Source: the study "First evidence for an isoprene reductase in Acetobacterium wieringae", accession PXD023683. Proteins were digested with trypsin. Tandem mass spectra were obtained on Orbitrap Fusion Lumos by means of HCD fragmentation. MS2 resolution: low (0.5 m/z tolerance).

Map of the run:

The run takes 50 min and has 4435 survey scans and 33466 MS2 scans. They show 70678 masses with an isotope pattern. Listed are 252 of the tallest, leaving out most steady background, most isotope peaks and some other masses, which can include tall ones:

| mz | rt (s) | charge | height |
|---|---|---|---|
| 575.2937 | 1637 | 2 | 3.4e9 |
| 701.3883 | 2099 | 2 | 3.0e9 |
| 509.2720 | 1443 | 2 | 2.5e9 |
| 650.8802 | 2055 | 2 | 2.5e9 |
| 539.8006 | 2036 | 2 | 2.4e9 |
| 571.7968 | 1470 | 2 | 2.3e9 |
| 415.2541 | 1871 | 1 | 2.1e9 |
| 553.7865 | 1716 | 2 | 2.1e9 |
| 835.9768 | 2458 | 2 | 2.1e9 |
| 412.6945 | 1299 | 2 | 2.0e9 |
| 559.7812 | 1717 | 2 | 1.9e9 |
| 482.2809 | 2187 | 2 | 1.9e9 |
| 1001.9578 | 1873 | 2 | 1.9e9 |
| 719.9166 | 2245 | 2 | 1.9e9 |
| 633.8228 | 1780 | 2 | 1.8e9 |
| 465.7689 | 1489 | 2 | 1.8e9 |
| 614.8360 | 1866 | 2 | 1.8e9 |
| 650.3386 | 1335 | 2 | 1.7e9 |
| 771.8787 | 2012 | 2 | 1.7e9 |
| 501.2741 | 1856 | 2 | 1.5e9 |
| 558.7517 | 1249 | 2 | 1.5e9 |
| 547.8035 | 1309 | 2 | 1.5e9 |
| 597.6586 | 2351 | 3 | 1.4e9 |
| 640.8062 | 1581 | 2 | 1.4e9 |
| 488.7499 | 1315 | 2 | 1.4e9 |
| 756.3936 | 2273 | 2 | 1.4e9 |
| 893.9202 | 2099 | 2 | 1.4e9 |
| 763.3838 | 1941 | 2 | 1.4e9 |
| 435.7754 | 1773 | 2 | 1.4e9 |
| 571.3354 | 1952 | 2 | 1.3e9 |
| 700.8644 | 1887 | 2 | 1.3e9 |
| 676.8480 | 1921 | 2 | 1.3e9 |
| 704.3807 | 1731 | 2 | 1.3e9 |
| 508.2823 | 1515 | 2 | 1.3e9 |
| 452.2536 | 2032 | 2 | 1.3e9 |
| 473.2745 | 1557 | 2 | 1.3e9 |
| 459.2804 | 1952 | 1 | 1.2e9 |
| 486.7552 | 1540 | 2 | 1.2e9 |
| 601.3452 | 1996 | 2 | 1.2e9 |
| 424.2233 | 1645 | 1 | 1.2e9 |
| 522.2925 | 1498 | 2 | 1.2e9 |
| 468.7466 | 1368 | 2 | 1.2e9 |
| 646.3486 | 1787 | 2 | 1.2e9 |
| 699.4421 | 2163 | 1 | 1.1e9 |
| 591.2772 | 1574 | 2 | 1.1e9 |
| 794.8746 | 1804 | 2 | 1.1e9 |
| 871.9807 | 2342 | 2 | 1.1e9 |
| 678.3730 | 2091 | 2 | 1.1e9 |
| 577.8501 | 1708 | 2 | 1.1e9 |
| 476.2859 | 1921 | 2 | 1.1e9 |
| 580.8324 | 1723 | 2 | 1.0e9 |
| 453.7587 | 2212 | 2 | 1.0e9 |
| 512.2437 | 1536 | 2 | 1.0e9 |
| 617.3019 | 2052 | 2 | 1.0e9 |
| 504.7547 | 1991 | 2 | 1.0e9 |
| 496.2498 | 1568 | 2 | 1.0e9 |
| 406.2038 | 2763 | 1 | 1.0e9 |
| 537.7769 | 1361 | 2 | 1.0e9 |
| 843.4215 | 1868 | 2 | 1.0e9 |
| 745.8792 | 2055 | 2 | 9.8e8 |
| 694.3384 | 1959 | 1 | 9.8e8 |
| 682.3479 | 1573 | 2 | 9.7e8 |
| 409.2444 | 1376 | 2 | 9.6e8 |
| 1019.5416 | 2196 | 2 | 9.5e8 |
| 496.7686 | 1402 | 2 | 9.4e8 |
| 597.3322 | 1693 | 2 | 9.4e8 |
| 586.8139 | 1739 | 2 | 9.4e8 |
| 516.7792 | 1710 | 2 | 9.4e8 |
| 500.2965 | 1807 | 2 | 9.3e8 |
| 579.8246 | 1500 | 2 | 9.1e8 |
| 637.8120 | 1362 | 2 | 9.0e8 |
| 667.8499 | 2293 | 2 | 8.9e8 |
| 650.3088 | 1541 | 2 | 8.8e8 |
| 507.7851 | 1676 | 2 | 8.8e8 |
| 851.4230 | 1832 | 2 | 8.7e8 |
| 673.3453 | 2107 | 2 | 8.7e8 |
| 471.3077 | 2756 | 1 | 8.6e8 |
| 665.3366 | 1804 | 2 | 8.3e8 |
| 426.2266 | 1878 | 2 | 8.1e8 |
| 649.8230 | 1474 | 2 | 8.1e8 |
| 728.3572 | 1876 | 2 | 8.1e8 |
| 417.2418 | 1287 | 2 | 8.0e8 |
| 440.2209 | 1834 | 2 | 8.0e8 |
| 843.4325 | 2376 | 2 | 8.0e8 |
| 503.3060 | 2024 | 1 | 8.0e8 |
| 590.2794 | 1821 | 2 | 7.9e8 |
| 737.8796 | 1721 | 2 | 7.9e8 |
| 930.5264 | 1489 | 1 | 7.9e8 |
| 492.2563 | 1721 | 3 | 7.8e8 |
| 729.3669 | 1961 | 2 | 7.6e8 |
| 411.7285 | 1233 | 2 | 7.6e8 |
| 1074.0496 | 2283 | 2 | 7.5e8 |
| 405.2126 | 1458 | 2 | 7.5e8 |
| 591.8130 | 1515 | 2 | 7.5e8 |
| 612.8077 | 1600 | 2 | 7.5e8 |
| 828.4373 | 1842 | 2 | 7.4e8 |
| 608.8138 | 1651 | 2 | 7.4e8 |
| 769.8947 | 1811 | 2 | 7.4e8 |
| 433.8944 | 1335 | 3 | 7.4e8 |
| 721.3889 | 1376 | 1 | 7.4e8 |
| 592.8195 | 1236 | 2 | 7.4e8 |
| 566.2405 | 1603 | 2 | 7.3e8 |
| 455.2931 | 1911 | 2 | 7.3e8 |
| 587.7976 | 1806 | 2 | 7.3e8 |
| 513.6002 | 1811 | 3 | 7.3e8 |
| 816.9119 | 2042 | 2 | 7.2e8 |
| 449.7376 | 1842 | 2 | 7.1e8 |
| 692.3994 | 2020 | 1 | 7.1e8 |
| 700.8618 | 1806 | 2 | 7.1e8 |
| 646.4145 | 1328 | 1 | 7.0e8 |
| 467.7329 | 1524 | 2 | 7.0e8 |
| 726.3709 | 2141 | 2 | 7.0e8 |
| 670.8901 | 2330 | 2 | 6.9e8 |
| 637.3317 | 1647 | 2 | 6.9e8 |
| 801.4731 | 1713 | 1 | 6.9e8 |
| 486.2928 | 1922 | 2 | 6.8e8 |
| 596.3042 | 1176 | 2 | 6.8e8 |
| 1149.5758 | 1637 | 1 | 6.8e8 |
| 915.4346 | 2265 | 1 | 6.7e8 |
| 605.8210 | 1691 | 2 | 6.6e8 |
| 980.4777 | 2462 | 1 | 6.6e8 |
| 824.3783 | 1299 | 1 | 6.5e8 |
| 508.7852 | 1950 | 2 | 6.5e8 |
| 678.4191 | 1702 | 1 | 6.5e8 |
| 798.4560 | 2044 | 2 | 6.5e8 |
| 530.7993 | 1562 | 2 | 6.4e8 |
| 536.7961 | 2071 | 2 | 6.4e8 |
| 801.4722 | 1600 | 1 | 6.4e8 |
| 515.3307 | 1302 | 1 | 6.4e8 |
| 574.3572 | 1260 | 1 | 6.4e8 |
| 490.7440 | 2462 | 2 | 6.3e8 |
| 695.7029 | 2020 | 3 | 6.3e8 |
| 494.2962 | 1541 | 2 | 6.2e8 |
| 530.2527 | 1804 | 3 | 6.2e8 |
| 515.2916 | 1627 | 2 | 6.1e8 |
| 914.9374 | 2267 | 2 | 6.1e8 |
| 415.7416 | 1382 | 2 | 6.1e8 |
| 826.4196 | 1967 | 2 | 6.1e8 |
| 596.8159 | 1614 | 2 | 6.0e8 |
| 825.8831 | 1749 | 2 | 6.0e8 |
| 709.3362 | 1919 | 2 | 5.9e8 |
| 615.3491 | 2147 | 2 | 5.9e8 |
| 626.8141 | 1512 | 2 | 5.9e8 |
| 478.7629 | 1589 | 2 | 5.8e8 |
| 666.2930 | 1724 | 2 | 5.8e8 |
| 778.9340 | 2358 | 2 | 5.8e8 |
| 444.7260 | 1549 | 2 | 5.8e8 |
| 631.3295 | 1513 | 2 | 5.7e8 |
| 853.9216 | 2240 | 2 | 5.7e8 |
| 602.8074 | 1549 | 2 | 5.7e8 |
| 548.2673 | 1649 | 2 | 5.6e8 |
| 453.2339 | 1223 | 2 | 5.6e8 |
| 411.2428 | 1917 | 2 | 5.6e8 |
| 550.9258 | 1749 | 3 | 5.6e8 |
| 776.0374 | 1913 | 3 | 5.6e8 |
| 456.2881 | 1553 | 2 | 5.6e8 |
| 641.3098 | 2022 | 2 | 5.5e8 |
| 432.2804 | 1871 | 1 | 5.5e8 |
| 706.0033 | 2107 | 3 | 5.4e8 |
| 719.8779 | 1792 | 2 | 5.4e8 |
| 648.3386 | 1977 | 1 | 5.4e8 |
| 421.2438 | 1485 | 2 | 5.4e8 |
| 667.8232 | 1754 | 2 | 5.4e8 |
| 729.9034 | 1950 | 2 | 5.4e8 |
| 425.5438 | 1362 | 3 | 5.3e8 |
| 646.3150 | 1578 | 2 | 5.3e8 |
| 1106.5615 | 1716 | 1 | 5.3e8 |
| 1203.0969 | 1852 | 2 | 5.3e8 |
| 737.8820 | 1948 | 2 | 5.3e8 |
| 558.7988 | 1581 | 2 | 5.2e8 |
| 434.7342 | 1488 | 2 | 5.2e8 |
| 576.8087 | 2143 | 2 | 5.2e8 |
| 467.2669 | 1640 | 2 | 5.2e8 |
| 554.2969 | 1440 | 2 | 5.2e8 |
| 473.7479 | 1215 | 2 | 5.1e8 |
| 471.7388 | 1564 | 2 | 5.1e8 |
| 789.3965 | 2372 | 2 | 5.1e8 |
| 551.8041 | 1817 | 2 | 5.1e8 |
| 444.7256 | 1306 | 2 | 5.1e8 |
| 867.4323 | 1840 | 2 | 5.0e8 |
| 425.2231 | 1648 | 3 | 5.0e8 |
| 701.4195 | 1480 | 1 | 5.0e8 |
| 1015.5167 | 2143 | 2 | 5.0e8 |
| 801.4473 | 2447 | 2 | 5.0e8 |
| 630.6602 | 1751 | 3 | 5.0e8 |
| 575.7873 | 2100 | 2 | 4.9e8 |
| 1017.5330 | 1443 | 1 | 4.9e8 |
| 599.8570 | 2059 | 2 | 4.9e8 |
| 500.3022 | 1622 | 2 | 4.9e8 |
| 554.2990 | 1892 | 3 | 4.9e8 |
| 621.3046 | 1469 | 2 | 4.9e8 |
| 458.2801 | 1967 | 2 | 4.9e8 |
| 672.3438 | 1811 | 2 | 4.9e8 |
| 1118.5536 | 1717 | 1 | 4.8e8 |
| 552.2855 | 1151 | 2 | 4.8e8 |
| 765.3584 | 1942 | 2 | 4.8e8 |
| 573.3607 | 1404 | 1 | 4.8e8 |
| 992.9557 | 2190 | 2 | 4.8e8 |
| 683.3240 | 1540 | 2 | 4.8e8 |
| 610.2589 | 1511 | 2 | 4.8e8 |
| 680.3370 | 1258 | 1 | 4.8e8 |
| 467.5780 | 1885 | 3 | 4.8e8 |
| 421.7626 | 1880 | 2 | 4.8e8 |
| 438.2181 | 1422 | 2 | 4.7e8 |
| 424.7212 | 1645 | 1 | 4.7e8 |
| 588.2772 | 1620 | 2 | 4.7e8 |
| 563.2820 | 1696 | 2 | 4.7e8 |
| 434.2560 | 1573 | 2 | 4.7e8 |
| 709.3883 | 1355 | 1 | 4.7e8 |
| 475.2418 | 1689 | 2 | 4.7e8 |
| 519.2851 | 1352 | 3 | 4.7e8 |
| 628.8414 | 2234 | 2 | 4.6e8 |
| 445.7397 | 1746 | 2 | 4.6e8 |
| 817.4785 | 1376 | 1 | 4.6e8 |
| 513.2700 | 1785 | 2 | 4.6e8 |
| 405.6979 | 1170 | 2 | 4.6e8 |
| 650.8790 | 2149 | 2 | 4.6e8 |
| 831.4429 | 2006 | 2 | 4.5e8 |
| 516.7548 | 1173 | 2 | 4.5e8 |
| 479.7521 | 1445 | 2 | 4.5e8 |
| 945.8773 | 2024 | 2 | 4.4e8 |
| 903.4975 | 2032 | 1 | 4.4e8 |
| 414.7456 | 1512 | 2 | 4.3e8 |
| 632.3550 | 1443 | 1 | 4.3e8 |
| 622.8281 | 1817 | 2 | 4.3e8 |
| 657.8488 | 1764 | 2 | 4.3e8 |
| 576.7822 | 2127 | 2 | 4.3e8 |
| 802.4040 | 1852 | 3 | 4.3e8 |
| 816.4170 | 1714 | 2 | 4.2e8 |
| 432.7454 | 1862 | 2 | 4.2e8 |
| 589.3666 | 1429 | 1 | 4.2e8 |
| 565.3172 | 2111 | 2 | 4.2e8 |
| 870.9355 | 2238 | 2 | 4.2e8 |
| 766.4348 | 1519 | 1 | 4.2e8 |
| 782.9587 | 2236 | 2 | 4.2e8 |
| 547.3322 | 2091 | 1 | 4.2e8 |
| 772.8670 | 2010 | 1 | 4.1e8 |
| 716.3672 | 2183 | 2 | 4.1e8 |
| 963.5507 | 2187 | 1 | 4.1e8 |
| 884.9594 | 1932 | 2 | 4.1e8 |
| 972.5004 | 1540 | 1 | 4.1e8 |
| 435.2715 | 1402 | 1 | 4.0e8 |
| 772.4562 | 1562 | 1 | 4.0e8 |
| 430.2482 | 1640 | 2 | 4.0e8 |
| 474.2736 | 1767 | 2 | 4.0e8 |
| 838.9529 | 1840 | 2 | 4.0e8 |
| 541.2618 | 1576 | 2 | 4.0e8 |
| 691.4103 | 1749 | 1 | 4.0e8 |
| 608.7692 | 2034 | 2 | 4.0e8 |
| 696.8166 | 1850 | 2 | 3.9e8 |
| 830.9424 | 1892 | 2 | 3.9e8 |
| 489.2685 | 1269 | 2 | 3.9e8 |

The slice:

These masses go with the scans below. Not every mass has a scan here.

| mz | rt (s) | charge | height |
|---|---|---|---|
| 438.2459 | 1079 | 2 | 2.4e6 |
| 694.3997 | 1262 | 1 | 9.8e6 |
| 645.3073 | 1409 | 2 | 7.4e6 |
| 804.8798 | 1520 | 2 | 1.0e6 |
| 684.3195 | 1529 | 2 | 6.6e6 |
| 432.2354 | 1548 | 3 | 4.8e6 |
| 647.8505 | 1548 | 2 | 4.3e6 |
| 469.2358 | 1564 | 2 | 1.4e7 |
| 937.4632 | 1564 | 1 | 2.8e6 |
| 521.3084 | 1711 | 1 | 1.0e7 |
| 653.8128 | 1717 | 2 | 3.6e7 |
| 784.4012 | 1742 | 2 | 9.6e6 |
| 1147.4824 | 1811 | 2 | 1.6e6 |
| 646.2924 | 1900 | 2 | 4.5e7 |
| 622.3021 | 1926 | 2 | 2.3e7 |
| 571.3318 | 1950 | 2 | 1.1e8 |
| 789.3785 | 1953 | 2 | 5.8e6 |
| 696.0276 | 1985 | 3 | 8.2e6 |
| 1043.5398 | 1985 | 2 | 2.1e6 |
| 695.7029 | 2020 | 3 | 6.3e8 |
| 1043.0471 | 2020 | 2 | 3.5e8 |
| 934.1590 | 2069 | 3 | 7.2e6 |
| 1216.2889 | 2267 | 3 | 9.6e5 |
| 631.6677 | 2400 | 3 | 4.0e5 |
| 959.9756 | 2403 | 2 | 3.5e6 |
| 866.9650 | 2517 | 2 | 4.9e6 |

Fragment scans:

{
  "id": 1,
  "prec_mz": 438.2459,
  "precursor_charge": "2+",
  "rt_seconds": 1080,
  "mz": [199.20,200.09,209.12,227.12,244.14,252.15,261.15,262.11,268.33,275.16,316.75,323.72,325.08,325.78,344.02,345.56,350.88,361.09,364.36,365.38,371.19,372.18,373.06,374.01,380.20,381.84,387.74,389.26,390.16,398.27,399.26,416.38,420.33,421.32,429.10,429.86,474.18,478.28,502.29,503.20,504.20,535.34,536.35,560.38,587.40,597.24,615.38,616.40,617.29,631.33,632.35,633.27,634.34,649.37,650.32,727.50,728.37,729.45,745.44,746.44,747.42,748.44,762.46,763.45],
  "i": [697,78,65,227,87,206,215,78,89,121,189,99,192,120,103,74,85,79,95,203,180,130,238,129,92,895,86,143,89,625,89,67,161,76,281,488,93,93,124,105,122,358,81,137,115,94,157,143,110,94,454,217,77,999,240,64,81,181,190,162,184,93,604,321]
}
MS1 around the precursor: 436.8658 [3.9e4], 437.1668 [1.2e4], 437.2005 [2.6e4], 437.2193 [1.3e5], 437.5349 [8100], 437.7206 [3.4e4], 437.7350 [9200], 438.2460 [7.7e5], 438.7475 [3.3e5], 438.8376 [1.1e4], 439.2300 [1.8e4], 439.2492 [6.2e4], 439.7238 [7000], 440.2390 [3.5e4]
Peak identities:
  261.15 y2
  398.27 y3
  535.34 y4
  268.33 y4^2+
  649.37 y5
  762.46 y6
  381.84 y6^2+
  227.12 b2
  478.28 b4
  615.38 b5
  729.45 b6
  244.14 y2-NH3
  632.35 y5-NH3
  745.44 y6-NH3
  209.12 b2-H2O
  199.20 a2
  399.26 y3 iso1
  536.35 y4 iso1
  633.27 y5-NH3 iso1
  650.32 y5 iso1
  763.45 y6 iso1
Likeliest peptide: ILNHHNK - 85%

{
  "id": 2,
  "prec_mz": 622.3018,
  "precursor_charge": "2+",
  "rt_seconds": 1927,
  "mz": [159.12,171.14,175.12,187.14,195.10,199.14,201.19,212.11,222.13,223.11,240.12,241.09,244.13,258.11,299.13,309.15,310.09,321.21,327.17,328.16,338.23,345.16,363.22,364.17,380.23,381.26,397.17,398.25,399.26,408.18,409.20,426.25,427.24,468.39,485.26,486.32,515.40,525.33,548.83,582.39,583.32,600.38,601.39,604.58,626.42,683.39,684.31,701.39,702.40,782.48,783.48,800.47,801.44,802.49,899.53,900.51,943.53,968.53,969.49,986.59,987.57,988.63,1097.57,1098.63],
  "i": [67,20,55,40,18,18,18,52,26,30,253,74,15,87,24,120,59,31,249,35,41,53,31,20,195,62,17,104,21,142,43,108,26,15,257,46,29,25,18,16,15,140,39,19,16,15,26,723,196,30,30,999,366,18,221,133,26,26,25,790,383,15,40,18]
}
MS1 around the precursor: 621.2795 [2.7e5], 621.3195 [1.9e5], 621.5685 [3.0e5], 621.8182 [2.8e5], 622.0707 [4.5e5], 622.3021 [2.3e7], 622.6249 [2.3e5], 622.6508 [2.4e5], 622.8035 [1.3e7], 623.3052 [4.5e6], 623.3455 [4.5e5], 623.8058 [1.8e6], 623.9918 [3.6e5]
Peak identities:
  175.12 y1
  338.23 y2
  485.26 y3
  600.38 y4
  701.39 y5
  800.47 y6
  899.53 y7
  986.59 y8
  258.11 b2
  345.16 b3
  321.21 y2-NH3
  683.39 y5-H2O
  684.31 y5-NH3
  782.48 y6-H2O
  783.48 y6-NH3
  968.53 y8-H2O
  1097.57 y9-NH3
  240.12 b2-H2O
  327.17 b3-H2O
  426.25 b4-H2O
  525.33 b5-H2O
  626.42 b6-H2O
  515.40 a5
  486.32 y3 iso1
  601.39 y4 iso1
  702.40 y5 iso1
  801.44 y6 iso1
  900.51 y7 iso1
  987.57 y8 iso1
  1098.63 y9-NH3 iso1
Likeliest peptide: EQSVVTDFYR - 99%

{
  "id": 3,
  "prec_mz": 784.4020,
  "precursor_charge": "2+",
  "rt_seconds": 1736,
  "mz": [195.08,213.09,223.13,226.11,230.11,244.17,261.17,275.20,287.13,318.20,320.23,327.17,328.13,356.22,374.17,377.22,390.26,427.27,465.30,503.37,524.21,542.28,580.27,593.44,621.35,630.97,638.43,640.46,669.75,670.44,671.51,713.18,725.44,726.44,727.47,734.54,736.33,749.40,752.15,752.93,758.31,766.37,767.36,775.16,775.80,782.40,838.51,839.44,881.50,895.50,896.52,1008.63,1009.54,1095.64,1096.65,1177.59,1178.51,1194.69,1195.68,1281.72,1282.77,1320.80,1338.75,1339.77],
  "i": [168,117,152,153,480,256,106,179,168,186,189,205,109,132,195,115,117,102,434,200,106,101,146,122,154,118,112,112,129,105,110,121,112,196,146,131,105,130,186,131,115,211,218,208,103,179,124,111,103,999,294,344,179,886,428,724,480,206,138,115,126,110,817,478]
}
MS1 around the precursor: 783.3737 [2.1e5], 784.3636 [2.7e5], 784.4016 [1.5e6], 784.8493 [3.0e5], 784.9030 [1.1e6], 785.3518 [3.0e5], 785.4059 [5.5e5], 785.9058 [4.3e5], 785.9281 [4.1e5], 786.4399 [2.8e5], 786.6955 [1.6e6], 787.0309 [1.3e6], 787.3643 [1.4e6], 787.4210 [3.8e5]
Peak identities:
  275.20 y2
  390.26 y3
  503.37 y4
  838.51 y7
  895.50 y8
  1008.63 y9
  1095.64 y10
  1194.69 y11
  1281.72 y12
  1338.75 y13
  230.11 b2
  287.13 b3
  374.17 b4
  213.09 b2-NH3
  356.22 b4-H2O
  542.28 b6-H2O
  896.52 y8 iso1
  1009.54 y9 iso1
  1096.65 y10 iso1
  1195.68 y11 iso1
  1339.77 y13 iso1
Likeliest peptide: TQGSVSIGGYDLDKK - 99%

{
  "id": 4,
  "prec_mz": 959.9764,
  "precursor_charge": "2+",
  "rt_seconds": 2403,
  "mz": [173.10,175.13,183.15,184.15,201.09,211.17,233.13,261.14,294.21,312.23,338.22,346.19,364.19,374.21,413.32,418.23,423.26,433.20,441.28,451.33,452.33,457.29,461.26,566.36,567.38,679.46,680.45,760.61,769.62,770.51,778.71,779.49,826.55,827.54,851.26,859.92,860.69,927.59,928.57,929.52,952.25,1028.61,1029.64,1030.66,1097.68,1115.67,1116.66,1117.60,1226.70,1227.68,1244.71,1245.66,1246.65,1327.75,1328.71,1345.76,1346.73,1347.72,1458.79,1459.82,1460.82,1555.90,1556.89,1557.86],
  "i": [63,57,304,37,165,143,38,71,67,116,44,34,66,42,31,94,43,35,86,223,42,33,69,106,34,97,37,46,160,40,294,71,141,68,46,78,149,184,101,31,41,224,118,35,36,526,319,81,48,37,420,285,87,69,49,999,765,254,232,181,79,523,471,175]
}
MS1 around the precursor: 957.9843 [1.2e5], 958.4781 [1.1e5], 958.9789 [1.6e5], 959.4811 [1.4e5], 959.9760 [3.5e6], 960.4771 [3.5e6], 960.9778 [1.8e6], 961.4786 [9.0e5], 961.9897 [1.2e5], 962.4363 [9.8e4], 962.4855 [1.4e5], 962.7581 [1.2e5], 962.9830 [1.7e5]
Peak identities:
  175.13 y1
  338.22 y2
  451.33 y3
  566.36 y4
  679.46 y5
  826.55 y6
  927.59 y7
  1028.61 y8
  1115.67 y9
  1244.71 y10
  1345.76 y11
  1458.79 y12
  1555.90 y13
  778.71 y13^2+
  859.92 y14^2+
  201.09 b2
  364.19 b3
  461.26 b4
  1097.68 y9-H2O
  1226.70 y10-H2O
  1327.75 y11-H2O
  769.62 y13-H2O^2+
  183.15 b2-H2O
  346.19 b3-H2O
  173.10 a2
  452.33 y3 iso1
  567.38 y4 iso1
  680.45 y5 iso1
  827.54 y6 iso1
  928.57 y7 iso1
  1029.64 y8 iso1
  1116.66 y9 iso1
  1245.66 y10 iso1
  1346.73 y11 iso1
  1459.82 y12 iso1
  1556.89 y13 iso1
Likeliest peptide: AEYPITESTTFLDLYR - 99%

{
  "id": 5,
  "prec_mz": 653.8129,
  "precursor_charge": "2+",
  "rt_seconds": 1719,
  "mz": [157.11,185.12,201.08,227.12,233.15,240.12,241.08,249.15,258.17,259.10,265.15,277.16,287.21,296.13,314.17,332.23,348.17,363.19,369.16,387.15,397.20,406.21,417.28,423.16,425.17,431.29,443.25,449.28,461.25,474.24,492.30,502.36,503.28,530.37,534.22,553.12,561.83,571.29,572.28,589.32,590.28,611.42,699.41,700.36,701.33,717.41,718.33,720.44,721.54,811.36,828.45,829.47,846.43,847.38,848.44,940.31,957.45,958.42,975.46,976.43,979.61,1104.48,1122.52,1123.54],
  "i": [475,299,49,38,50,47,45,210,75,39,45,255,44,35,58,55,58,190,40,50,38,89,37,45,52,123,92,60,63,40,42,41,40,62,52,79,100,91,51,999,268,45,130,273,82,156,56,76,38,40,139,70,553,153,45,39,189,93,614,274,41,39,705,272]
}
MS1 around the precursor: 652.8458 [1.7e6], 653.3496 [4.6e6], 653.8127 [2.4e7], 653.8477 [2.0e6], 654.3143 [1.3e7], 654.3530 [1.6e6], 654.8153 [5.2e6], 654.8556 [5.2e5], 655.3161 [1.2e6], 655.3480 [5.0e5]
Peak identities:
  363.19 y3
  492.30 y4
  589.32 y5
  717.41 y6
  846.43 y7
  975.46 y8
  1122.52 y9
  561.83 y9^2+
  185.12 b2
  332.23 b3
  461.25 b4
  718.33 b6
  258.17 y2-H2O
  474.24 y4-H2O
  571.29 y5-H2O
  699.41 y6-H2O
  828.45 y7-H2O
  957.45 y8-H2O
  1104.48 y9-H2O
  314.17 b3-H2O
  443.25 b4-H2O
  157.11 a2
  700.36 b6-H2O or y6-NH3
  847.38 y7 iso1
  976.43 y8 iso1
  1123.54 y9 iso1
Likeliest peptide: ALFEEQPESEK - 99%

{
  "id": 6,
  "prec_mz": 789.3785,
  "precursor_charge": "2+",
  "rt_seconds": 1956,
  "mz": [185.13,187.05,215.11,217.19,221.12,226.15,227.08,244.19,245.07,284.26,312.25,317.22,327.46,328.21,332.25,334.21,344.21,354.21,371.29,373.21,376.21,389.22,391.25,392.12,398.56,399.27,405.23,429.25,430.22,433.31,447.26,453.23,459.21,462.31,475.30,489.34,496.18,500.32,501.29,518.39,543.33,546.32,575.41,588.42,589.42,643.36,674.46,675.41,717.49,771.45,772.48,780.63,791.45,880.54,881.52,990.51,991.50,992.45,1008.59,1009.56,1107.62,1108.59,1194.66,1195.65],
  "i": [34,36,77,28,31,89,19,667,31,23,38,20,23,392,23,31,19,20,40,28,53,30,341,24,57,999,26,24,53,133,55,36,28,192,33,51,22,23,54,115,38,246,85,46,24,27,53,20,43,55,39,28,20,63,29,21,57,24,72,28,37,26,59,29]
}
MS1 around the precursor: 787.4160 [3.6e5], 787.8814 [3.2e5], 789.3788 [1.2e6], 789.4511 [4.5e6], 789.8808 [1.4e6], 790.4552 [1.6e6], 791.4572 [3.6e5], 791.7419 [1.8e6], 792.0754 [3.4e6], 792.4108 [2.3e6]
Peak identities:
  376.21 y3
  489.34 y4
  588.42 y5
  717.49 y6
  880.54 y7
  1008.59 y8
  1107.62 y9
  1194.66 y10
  221.12 b2
  990.51 b8
  244.19 y2-H2O
  991.50 y8-NH3
  453.23 b4-H2O
  589.42 y5 iso1
  881.52 y7 iso1
  992.45 y8-NH3 iso1
  1009.56 y8 iso1
  1108.59 y9 iso1
  1195.65 y10 iso1
Likeliest peptide: YGYSVQYEVLNDK - 99%

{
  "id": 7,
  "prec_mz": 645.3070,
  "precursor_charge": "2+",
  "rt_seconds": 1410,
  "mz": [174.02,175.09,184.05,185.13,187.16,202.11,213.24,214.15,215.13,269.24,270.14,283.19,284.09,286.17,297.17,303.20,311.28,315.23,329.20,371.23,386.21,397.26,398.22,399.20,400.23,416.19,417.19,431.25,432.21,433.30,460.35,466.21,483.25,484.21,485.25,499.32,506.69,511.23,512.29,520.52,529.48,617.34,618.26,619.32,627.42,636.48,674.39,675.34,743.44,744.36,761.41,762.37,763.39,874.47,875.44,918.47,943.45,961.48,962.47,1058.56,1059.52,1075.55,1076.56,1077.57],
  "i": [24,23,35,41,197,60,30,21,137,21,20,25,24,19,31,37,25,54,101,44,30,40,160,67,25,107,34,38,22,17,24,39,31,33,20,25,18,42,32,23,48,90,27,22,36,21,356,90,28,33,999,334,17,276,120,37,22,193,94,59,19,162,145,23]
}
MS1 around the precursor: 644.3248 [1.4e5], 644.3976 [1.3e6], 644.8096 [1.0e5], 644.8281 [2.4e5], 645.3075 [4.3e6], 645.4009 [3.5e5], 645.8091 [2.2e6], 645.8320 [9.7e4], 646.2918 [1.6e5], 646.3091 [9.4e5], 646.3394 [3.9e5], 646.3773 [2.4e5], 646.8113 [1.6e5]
Peak identities:
  303.20 y2
  431.25 y3
  617.34 y5
  674.39 y6
  761.41 y7
  874.47 y8
  961.48 y9
  1075.55 y10
  215.13 b2
  329.20 b3
  416.19 b4
  286.17 y2-NH3
  743.44 y7-H2O
  744.36 y7-NH3
  943.45 y9-H2O
  1058.56 y10-NH3
  311.28 b3-H2O
  398.22 b4-H2O
  511.23 b5-H2O
  187.16 a2
  636.48 prec-H2O^2+
  417.19 b4 iso1
  618.26 y5 iso1
  675.34 y6 iso1
  762.37 y7 iso1
  875.44 y8 iso1
  962.47 y9 iso1
  1059.52 y10-NH3 iso1
Likeliest peptide: DVNSLSGGEQQR - 99%

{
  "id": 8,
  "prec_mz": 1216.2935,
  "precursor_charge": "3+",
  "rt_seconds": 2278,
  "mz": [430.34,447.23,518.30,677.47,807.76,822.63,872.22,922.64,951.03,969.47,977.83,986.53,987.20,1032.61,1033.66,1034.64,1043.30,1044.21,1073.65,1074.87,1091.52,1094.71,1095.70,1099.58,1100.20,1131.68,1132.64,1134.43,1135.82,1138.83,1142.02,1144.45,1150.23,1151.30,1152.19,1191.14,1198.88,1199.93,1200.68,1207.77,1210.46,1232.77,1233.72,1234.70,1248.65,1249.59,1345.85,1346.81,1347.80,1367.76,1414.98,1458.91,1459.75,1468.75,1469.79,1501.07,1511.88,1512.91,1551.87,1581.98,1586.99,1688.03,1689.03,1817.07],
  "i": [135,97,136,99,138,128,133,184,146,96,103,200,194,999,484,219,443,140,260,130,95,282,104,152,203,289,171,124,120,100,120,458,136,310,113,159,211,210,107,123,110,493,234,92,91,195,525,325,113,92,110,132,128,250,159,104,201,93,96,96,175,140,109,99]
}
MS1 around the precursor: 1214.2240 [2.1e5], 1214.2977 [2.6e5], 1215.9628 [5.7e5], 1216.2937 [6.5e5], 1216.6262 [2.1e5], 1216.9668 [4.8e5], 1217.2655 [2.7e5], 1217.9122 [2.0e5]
Peak identities:
  447.23 y4
  822.63 y7
  1032.61 y9
  1131.68 y10
  1232.77 y11
  1345.85 y12
  1458.91 y13
  1586.99 y15
  1688.03 y16
  1817.07 y17
  1414.98 y28^2+
  1501.07 y30^2+
  518.30 b5
  1091.52 b11
  1094.71 b23^2+
  1151.30 b24^2+
  1207.77 b25^2+
  872.22 b27^3+
  1073.65 b11-H2O
  1198.88 b25-H2O^2+
  1033.66 y9 iso1
  1132.64 y10 iso1
  1233.72 y11 iso1
  1346.81 y12 iso1
  1459.75 y13 iso1
  1689.03 y16 iso1
Likeliest peptide: TDPGFKGDTATGANKPATVETGAIITVPLFVEQGDK selected as M+1 - 90%

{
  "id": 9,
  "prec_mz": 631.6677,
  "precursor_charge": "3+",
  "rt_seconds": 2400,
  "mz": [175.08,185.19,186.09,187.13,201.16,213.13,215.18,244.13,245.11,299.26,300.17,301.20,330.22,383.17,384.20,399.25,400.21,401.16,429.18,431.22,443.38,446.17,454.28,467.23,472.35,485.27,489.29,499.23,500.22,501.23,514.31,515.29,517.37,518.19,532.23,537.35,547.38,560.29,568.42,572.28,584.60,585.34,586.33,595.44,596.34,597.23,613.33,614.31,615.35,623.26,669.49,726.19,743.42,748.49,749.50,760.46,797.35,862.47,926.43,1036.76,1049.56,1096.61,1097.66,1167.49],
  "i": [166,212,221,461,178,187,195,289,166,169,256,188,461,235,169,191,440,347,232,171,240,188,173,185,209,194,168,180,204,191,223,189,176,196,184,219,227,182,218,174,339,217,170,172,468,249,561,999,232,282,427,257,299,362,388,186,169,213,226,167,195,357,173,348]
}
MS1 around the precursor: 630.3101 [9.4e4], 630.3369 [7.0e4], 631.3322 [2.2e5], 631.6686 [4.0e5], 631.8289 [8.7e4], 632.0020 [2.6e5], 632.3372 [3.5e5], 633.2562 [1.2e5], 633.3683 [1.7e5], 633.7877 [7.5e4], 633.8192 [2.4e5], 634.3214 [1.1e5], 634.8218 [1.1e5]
Peak identities:
  175.08 y1
  400.21 y3
  537.35 y4
  797.35 y6
  926.43 y7
  1167.49 y10
  584.60 y10^2+
  669.49 y12^2+
  215.18 b2
  330.22 b3
  443.38 b4
  383.17 y3-NH3
  187.13 a2
  399.25 b8^2+ or y6^2+
  613.33 b6 or b12^2+
  726.19 y13^2+ or b7
  1096.61 b11 or y9
Likeliest peptide: TLDLIGLAGLEEMHPQR - 99%

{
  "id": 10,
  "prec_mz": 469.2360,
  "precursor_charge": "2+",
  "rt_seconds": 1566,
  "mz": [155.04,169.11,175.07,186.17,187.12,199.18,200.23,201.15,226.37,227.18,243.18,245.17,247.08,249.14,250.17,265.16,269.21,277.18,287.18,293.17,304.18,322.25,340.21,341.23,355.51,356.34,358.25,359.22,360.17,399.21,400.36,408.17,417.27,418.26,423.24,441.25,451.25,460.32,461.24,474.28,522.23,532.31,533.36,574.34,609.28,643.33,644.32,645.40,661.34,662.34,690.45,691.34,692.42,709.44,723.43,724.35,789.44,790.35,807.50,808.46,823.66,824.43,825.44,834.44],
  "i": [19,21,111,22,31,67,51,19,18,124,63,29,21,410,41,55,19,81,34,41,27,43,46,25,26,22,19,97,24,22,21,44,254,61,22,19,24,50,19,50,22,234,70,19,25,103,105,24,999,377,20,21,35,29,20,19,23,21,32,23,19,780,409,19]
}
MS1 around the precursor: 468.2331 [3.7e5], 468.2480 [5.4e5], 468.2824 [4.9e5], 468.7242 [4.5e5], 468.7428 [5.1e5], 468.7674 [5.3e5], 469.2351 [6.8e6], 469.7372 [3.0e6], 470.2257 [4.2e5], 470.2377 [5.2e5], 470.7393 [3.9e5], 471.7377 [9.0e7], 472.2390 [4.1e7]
Peak identities:
  175.07 y1
  304.18 y2
  417.27 y3
  532.31 y4
  661.34 y5
  824.43 y6
  277.18 b2
  287.18 y2-NH3
  643.33 y5-H2O
  644.32 y5-NH3
  249.14 a2
  418.26 y3 iso1
  533.36 y4 iso1
  645.40 y5-NH3 iso1
  662.34 y5 iso1
  825.44 y6 iso1
Likeliest peptide: IYEDIER - 98%

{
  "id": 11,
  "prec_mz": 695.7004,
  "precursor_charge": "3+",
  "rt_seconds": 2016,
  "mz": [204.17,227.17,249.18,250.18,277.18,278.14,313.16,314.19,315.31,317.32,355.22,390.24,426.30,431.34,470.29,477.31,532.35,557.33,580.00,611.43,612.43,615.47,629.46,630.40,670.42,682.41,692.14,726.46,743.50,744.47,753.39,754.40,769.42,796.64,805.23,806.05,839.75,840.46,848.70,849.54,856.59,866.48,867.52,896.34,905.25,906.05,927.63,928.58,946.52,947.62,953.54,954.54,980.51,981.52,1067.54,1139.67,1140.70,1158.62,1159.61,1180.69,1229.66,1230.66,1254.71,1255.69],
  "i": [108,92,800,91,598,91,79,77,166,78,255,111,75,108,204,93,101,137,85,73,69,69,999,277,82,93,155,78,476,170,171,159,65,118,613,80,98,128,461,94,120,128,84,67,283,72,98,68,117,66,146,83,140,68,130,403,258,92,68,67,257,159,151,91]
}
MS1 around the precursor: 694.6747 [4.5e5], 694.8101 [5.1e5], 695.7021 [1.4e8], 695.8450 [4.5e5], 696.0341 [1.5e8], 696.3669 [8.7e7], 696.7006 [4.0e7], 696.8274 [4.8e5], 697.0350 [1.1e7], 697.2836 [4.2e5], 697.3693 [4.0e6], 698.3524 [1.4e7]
Peak identities:
  204.17 y2
  317.32 y3
  431.34 y4
  532.35 y5
  629.46 y6
  315.31 y6^2+
  743.50 y7
  856.59 y8
  927.63 y9
  1139.67 y11
  1254.71 y12
  692.14 y13^2+
  805.23 y15^2+
  848.70 y16^2+
  905.25 y17^2+
  277.18 b2
  390.24 b3
  477.31 b4
  946.52 b8
  1158.62 b10
  580.00 b10^2+
  1229.66 b11
  615.47 b11^2+
  611.43 y6-H2O
  726.46 y7-NH3
  249.18 a2
  630.40 y6 iso1
  744.47 y7 iso1
  947.62 b8 iso1
  1140.70 y11 iso1
  1159.61 b10 iso1
  1230.66 b11 iso1
  1255.69 y12 iso1
Likeliest peptide: YLLSPEKDPDALNPTNLGK - 99%

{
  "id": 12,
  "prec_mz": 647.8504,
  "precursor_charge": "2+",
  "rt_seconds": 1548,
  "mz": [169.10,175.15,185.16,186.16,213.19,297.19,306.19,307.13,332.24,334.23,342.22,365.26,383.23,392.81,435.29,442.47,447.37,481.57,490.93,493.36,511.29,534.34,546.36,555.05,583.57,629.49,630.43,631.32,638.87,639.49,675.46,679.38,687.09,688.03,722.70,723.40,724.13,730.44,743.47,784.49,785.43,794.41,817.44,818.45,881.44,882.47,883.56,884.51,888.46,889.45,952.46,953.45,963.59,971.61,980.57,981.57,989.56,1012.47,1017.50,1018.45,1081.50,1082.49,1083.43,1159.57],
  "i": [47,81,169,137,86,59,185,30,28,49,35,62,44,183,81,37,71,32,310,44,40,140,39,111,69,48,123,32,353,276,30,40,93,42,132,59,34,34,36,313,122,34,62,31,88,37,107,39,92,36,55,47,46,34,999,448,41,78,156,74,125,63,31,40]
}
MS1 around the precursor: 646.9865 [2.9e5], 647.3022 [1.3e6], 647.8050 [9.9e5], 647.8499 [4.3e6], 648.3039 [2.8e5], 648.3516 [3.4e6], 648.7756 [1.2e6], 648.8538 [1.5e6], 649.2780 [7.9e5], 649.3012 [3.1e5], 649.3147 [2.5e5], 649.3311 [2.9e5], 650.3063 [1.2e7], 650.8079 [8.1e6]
Peak identities:
  175.15 y1
  306.19 y2
  435.29 y3
  534.34 y4
  784.49 y6
  392.81 y6^2+
  883.56 y7
  442.47 y7^2+
  980.57 y8
  490.93 y8^2+
  555.05 y9^2+
  583.57 y10^2+
  511.29 b5
  989.56 b9
  629.49 y5-H2O
  963.59 y8-NH3
  169.10 b2-H2O
  297.19 b3-H2O
  493.36 b5-H2O
  743.47 b7-H2O
  971.61 b9-H2O
  630.43 b6-H2O or y5-NH3
  638.87 prec-H2O^2+
  785.43 y6 iso1
  884.51 y7 iso1
  981.57 y8 iso1
Likeliest peptide: EGKPVHLVEMR - 99%

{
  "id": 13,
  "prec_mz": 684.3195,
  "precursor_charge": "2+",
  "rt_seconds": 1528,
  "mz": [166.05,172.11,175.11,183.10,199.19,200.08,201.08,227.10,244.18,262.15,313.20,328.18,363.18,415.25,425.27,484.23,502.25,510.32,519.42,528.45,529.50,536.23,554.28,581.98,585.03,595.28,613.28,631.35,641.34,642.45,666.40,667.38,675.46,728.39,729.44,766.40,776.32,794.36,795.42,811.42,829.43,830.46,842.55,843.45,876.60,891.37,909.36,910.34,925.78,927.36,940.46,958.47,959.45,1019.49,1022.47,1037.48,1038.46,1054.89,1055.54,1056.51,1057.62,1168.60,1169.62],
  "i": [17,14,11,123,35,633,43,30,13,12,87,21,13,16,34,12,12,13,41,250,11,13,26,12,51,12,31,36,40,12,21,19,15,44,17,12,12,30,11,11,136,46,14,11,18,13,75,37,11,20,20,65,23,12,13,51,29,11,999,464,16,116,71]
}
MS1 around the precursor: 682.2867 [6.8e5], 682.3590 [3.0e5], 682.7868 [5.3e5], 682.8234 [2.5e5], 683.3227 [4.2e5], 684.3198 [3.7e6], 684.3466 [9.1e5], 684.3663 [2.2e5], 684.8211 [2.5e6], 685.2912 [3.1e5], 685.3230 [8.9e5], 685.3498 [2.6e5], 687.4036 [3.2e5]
Peak identities:
  425.27 y3
  554.28 y4
  641.34 y5
  728.39 y6
  829.43 y7
  958.47 y8
  1055.54 y9
  528.45 y9^2+
  1168.60 y10
  585.03 y10^2+
  200.08 b2
  313.20 b3
  940.46 y8-H2O
  1037.48 y9-H2O
  519.42 y9-H2O^2+
  183.10 b2-NH3
  642.45 y5 iso1
  729.44 y6 iso1
  830.46 y7 iso1
  959.45 y8 iso1
  1056.51 y9 iso1
  1169.62 y10 iso1
Likeliest peptide: AQIPETSSEYDK - 99%

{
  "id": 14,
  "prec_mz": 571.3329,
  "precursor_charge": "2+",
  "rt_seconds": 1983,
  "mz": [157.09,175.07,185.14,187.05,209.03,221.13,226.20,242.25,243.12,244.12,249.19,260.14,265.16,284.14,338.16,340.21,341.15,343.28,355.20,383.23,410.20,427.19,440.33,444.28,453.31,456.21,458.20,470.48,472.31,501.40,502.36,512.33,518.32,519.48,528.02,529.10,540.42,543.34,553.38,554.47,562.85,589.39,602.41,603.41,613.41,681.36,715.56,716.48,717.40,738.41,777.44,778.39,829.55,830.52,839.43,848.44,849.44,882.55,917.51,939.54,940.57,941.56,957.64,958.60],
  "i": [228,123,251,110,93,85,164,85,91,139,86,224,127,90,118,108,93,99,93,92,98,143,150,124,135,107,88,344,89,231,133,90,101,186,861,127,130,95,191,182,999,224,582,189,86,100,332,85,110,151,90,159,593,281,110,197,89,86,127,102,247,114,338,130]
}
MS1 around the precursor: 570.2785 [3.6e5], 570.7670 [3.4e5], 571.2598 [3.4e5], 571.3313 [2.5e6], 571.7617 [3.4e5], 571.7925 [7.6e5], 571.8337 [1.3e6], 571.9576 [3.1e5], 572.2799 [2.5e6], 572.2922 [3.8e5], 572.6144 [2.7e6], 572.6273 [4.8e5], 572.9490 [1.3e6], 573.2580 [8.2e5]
Peak identities:
  260.14 y2
  444.28 y4
  501.40 y5
  602.41 y6
  715.56 y7
  829.55 y8
  957.64 y9
  528.02 y10^2+
  185.14 b2
  427.19 b4
  882.55 b9
  242.25 y2-H2O
  940.57 y9-NH3
  470.48 y9-H2O^2+
  410.20 b4-NH3
  681.36 b7-NH3
  157.09 a2
  603.41 y6 iso1
  716.48 y7 iso1
  830.52 y8 iso1
  941.56 y9-NH3 iso1
  958.60 y9 iso1
Likeliest peptide: SPQNITGALLK - 99%

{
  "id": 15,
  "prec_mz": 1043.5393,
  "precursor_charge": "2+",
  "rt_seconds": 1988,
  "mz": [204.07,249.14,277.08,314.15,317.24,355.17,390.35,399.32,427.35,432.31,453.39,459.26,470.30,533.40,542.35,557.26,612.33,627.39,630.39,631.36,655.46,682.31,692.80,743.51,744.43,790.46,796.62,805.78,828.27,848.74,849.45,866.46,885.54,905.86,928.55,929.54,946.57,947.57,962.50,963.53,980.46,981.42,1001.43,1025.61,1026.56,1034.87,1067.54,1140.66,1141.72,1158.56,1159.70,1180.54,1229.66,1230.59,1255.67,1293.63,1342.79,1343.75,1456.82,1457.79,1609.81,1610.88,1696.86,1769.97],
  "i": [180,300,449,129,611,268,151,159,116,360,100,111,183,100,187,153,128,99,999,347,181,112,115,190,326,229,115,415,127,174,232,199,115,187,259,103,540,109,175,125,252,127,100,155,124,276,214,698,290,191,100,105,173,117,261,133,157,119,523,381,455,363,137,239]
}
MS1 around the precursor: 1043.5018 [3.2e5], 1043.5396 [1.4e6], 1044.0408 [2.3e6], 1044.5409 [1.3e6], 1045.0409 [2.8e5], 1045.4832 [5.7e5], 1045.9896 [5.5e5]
Relative to scan 11, this peptide measures about 0.98 Da heavier. Recurring here: scan 11's b2, b3, b8, b10, b11, y2 and y3.
Peak identities:
  204.07 y2
  317.24 y3
  432.31 y4
  533.40 y5
  630.39 y6
  744.43 y7
  1140.66 y11
  1255.67 y12
  1609.81 y15
  805.78 y15^2+
  1696.86 y16
  277.08 b2
  390.35 b3
  946.57 b8
  1158.56 b10
  1229.66 b11
  1342.79 b12
  1456.82 b13
  1769.97 b16
  885.54 b16^2+
  612.33 y6-H2O
  796.62 y15-H2O^2+
  459.26 b4-H2O
  249.14 a2
  928.55 y9 or b8-H2O
  1025.61 b9-H2O or y10-H2O
  1034.87 prec-H2O^2+
  631.36 y6 iso1
  947.57 b8 iso1
  1141.72 y11 iso1
  1159.70 b10 iso1
  1230.59 b11 iso1
  1343.75 b12 iso1
  1457.79 b13 iso1
  1610.88 y15 iso1
Likeliest peptide: YLLSPEKDPDALNPTN[Deamidated]LGK - 99%

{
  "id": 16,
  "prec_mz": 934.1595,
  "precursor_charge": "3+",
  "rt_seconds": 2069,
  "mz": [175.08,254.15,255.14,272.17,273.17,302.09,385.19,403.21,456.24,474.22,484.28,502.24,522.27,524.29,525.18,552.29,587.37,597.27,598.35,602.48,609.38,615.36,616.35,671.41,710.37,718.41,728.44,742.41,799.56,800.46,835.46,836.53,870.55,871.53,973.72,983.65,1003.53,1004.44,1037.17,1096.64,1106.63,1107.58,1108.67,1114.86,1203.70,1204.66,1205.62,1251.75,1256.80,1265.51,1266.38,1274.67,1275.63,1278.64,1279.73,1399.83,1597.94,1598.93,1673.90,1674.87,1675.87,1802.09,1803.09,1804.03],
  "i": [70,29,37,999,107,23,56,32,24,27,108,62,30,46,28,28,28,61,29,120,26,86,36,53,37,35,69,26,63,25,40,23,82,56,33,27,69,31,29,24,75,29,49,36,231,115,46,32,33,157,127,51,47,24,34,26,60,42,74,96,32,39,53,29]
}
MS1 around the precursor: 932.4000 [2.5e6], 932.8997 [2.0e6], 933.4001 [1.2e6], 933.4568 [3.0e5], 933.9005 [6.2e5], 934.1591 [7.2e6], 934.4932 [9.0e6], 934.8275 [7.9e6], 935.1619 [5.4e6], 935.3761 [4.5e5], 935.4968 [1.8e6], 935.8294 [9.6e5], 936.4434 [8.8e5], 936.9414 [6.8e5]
Peak identities:
  175.08 y1
  272.17 y2
  1106.63 y10
  1203.70 y11
  602.48 y11^2+
  1274.67 y12
  1037.17 y19^2+
  302.09 b3
  403.21 b4
  502.24 b5
  615.36 b6
  728.44 b7
  1251.75 b12
  1597.94 b15
  1108.67 b21^2+
  1265.51 b24^2+
  254.15 y2-H2O
  255.14 y2-NH3
  385.19 b4-H2O
  484.28 b5-H2O
  597.27 b6-H2O
  587.37 a6
  870.55 b25-H2O^3+ or b25-NH3^3+
  598.35 b6-H2O iso1
  616.35 b6 iso1
  1107.58 y10 iso1
  1204.66 y11 iso1
  1275.63 y12 iso1
  1598.93 b15 iso1
Likeliest peptide: EGDTVLIKPNLAFQAPPESHAVVDPR - 99%

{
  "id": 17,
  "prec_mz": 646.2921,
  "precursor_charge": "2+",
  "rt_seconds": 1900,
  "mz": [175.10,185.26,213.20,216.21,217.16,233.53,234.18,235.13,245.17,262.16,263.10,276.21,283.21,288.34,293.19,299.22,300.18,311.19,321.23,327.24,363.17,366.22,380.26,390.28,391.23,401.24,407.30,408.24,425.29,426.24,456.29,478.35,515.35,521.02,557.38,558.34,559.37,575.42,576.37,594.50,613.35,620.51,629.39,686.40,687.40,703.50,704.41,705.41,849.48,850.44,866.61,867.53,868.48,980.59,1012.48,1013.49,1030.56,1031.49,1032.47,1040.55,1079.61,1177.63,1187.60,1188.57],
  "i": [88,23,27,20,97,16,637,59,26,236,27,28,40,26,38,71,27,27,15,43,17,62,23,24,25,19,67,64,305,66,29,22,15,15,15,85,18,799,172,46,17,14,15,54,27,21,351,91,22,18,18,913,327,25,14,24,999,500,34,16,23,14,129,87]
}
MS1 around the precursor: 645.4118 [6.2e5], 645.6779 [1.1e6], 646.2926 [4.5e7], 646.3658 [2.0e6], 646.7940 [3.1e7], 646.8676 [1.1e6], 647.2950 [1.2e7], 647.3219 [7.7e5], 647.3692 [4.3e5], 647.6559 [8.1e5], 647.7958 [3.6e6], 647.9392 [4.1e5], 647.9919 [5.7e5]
Peak identities:
  175.10 y1
  276.21 y2
  478.35 y4
  575.42 y5
  288.34 y5^2+
  704.41 y6
  867.53 y7
  1030.56 y8
  262.16 b2
  425.29 b3
  390.28 y3-NH3
  557.38 y5-H2O
  558.34 y5-NH3
  686.40 y6-H2O
  849.48 y7-H2O
  1013.49 y8-NH3
  245.17 b2-NH3
  234.18 a2
  426.24 b3 iso1
  559.37 y5-NH3 iso1
  576.37 y5 iso1
  705.41 y6 iso1
  868.48 y7 iso1
  1031.49 y8 iso1
Likeliest peptide: NFYYEPAMTR - 99%

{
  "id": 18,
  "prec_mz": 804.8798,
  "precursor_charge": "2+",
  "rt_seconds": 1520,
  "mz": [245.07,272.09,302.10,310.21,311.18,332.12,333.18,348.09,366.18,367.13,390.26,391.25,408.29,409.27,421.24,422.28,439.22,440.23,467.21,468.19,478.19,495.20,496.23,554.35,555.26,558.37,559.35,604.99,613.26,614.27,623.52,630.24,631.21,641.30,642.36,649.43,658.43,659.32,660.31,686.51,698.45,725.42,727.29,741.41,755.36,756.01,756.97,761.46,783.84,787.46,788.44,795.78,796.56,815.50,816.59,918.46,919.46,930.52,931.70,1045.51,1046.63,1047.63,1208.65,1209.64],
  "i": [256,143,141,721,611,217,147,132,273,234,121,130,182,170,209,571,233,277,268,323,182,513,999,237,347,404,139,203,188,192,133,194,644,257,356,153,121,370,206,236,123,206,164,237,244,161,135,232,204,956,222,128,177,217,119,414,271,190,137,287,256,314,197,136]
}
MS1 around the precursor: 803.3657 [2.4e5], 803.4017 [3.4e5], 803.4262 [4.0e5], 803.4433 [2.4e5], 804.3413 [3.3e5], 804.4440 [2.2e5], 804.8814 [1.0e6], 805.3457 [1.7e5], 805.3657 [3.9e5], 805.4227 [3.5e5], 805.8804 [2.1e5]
Peak identities:
  558.37 y6
  686.51 y7
  815.50 y8
  408.29 y8^2+
  930.52 y9
  1045.51 y10
  1208.65 y11
  604.99 y11^2+
  755.36 y14^2+
  272.09 b3
  795.78 prec-H2O^2+
  559.35 y6 iso1
  816.59 y8 iso1
  931.70 y9 iso1
  1209.64 y11 iso1
Likeliest peptide: VGDEYDDEKGAAAIR - 90%

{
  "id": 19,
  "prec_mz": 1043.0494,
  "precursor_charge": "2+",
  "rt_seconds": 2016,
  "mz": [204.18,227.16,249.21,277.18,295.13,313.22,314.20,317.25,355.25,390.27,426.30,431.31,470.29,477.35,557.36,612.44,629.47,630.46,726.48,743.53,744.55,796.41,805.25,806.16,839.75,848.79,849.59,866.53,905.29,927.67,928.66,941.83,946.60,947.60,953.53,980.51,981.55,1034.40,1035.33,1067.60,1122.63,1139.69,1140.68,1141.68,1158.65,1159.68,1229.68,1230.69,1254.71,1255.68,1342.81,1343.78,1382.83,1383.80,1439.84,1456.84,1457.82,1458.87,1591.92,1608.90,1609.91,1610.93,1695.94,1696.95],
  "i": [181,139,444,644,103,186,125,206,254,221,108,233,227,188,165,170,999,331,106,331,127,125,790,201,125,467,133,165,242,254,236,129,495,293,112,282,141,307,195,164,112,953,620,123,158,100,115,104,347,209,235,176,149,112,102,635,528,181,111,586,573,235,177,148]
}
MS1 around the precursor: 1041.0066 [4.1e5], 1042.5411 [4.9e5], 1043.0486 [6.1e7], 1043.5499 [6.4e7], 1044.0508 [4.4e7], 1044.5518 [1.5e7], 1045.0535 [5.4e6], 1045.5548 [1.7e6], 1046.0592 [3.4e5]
The same neutral mass as scan 11, at another charge and at about the same time. Recurring here: scan 11's y6, y7, y9, y11, y12, y15^2+, y16^2+ and y17^2+.
Peak identities:
  204.18 y2
  317.25 y3
  431.31 y4
  629.47 y6
  743.53 y7
  927.67 y9
  1139.69 y11
  1254.71 y12
  1382.83 y13
  1608.90 y15
  805.25 y15^2+
  1695.94 y16
  848.79 y16^2+
  905.29 y17^2+
  277.18 b2
  390.27 b3
  477.35 b4
  946.60 b8
  1158.65 b10
  1229.68 b11
  1342.81 b12
  1456.84 b13
  941.83 b17^2+
  612.44 y6-NH3
  726.48 y7-NH3
  1122.63 y11-NH3
  1591.92 y15-NH3
  557.36 b5-NH3
  1439.84 b13-NH3
  249.21 a2
  1034.40 prec-H2O^2+
  630.46 y6 iso1
  744.55 y7 iso1
  947.60 b8 iso1
  1140.68 y11 iso1
  1159.68 b10 iso1
  1230.69 b11 iso1
  1255.68 y12 iso1
  1343.78 b12 iso1
  1383.80 y13 iso1
  1457.82 b13 iso1
  1609.91 y15 iso1
  1696.95 y16 iso1
Likeliest peptide: YLLSPEKDPDALNPTNLGK - 99%

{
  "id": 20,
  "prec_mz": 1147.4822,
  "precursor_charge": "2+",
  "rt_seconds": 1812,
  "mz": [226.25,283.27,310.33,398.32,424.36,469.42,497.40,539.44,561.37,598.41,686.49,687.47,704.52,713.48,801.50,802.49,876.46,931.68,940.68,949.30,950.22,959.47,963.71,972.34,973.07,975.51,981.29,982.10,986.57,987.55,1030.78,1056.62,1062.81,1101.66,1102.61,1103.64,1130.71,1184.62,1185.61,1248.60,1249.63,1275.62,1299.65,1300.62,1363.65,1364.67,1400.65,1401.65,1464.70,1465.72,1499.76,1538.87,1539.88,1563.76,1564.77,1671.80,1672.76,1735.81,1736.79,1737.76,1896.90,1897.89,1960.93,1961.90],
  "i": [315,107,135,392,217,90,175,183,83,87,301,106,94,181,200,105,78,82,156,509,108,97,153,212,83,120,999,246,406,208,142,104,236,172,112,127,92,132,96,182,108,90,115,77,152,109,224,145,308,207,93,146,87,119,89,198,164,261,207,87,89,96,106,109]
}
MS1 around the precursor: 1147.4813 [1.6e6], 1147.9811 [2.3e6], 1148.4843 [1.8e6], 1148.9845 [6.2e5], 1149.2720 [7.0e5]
Peak identities:
  310.33 y2
  424.36 y3
  539.44 y4
  686.49 y5
  801.50 y6
  986.57 y8
  1101.66 y9
  1248.60 y10
  1363.65 y11
  1464.70 y12
  1563.76 y13
  1735.81 y15
  1960.93 y17
  981.29 y17^2+
  1062.81 y18^2+
  931.68 b9
  598.41 b6-H2O
  713.48 b7-H2O
  687.47 y5 iso1
  802.49 y6 iso1
  987.55 y8 iso1
  1102.61 y9 iso1
  1249.63 y10 iso1
  1364.67 y11 iso1
  1465.72 y12 iso1
  1564.77 y13 iso1
  1736.79 y15 iso1
  1961.90 y17 iso1
Likeliest peptide: VAYPQGDVTDM[Oxidation]DGQDFDNYK - 99%

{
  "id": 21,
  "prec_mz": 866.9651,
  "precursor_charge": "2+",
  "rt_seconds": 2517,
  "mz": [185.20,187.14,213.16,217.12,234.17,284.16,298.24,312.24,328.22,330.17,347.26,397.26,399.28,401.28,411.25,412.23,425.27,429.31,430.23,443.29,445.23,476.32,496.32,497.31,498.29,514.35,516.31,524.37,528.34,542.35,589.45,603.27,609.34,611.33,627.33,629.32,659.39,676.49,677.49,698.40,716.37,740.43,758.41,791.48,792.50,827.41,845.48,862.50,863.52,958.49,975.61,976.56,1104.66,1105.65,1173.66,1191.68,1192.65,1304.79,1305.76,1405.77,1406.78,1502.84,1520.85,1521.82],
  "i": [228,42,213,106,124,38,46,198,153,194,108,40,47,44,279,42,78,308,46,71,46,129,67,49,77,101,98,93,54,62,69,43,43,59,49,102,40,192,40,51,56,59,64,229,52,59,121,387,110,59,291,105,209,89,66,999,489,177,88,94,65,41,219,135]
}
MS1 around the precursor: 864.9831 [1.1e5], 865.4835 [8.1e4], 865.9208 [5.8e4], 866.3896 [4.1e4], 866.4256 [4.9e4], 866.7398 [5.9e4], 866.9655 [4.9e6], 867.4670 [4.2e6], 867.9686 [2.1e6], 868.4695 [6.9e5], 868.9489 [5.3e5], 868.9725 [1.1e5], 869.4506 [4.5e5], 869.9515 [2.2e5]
Peak identities:
  234.17 y2
  347.26 y3
  476.32 y4
  589.45 y5
  676.49 y6
  791.48 y7
  862.50 y8
  975.61 y9
  1104.66 y10
  1191.68 y11
  1304.79 y12
  1405.77 y13
  1520.85 y14
  213.16 b2
  328.22 b3
  429.31 b4
  542.35 b5
  629.32 b6
  758.41 b7
  217.12 y2-NH3
  330.17 y3-NH3
  659.39 y6-NH3
  845.48 y8-NH3
  958.49 y9-NH3
  1173.66 y11-H2O
  1502.84 y14-H2O
  411.25 b4-H2O
  524.37 b5-H2O
  611.33 b6-H2O
  740.43 b7-H2O
  185.20 a2
  401.28 a4
  514.35 a5
  430.23 b4 iso1
  677.49 y6 iso1
  792.50 y7 iso1
  863.52 y8 iso1
  976.56 y9 iso1
  1105.65 y10 iso1
  1192.65 y11 iso1
  1305.76 y12 iso1
  1406.78 y13 iso1
  1521.82 y14 iso1
Likeliest peptide: VLDTISEIADSLEISK - 99%

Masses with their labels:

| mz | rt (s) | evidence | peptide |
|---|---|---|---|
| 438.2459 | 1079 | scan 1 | ILNHHNK |
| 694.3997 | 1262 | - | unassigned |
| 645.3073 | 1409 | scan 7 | DVNSLSGGEQQR |
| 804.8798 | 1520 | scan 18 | VGDEYDDEKGAAAIR |
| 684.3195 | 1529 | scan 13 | AQIPETSSEYDK |
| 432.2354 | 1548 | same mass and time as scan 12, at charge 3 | EGKPVHLVEMR |
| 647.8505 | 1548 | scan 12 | EGKPVHLVEMR |
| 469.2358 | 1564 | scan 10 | IYEDIER |
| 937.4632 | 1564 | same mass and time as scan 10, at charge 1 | IYEDIER |
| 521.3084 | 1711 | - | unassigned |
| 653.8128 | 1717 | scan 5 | ALFEEQPESEK |
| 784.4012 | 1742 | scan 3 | TQGSVSIGGYDLDKK |
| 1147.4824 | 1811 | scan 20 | VAYPQGDVTDM[Oxidation]DGQDFDNYK |
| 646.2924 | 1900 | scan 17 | NFYYEPAMTR |
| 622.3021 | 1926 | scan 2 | EQSVVTDFYR |
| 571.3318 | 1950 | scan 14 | SPQNITGALLK |
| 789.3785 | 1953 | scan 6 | YGYSVQYEVLNDK |
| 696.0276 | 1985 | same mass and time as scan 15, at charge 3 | YLLSPEKDPDALNPTN[Deamidated]LGK |
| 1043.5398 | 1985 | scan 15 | YLLSPEKDPDALNPTN[Deamidated]LGK |
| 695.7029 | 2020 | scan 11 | YLLSPEKDPDALNPTNLGK |
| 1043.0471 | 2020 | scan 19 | YLLSPEKDPDALNPTNLGK |
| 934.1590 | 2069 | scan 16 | EGDTVLIKPNLAFQAPPESHAVVDPR |
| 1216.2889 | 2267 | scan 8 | TDPGFKGDTATGANKPATVETGAIITVPLFVEQGDK selected as M+1 |
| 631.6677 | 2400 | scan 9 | TLDLIGLAGLEEMHPQR |
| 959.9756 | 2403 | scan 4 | AEYPITESTTFLDLYR |
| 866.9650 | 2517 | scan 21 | VLDTISEIADSLEISK |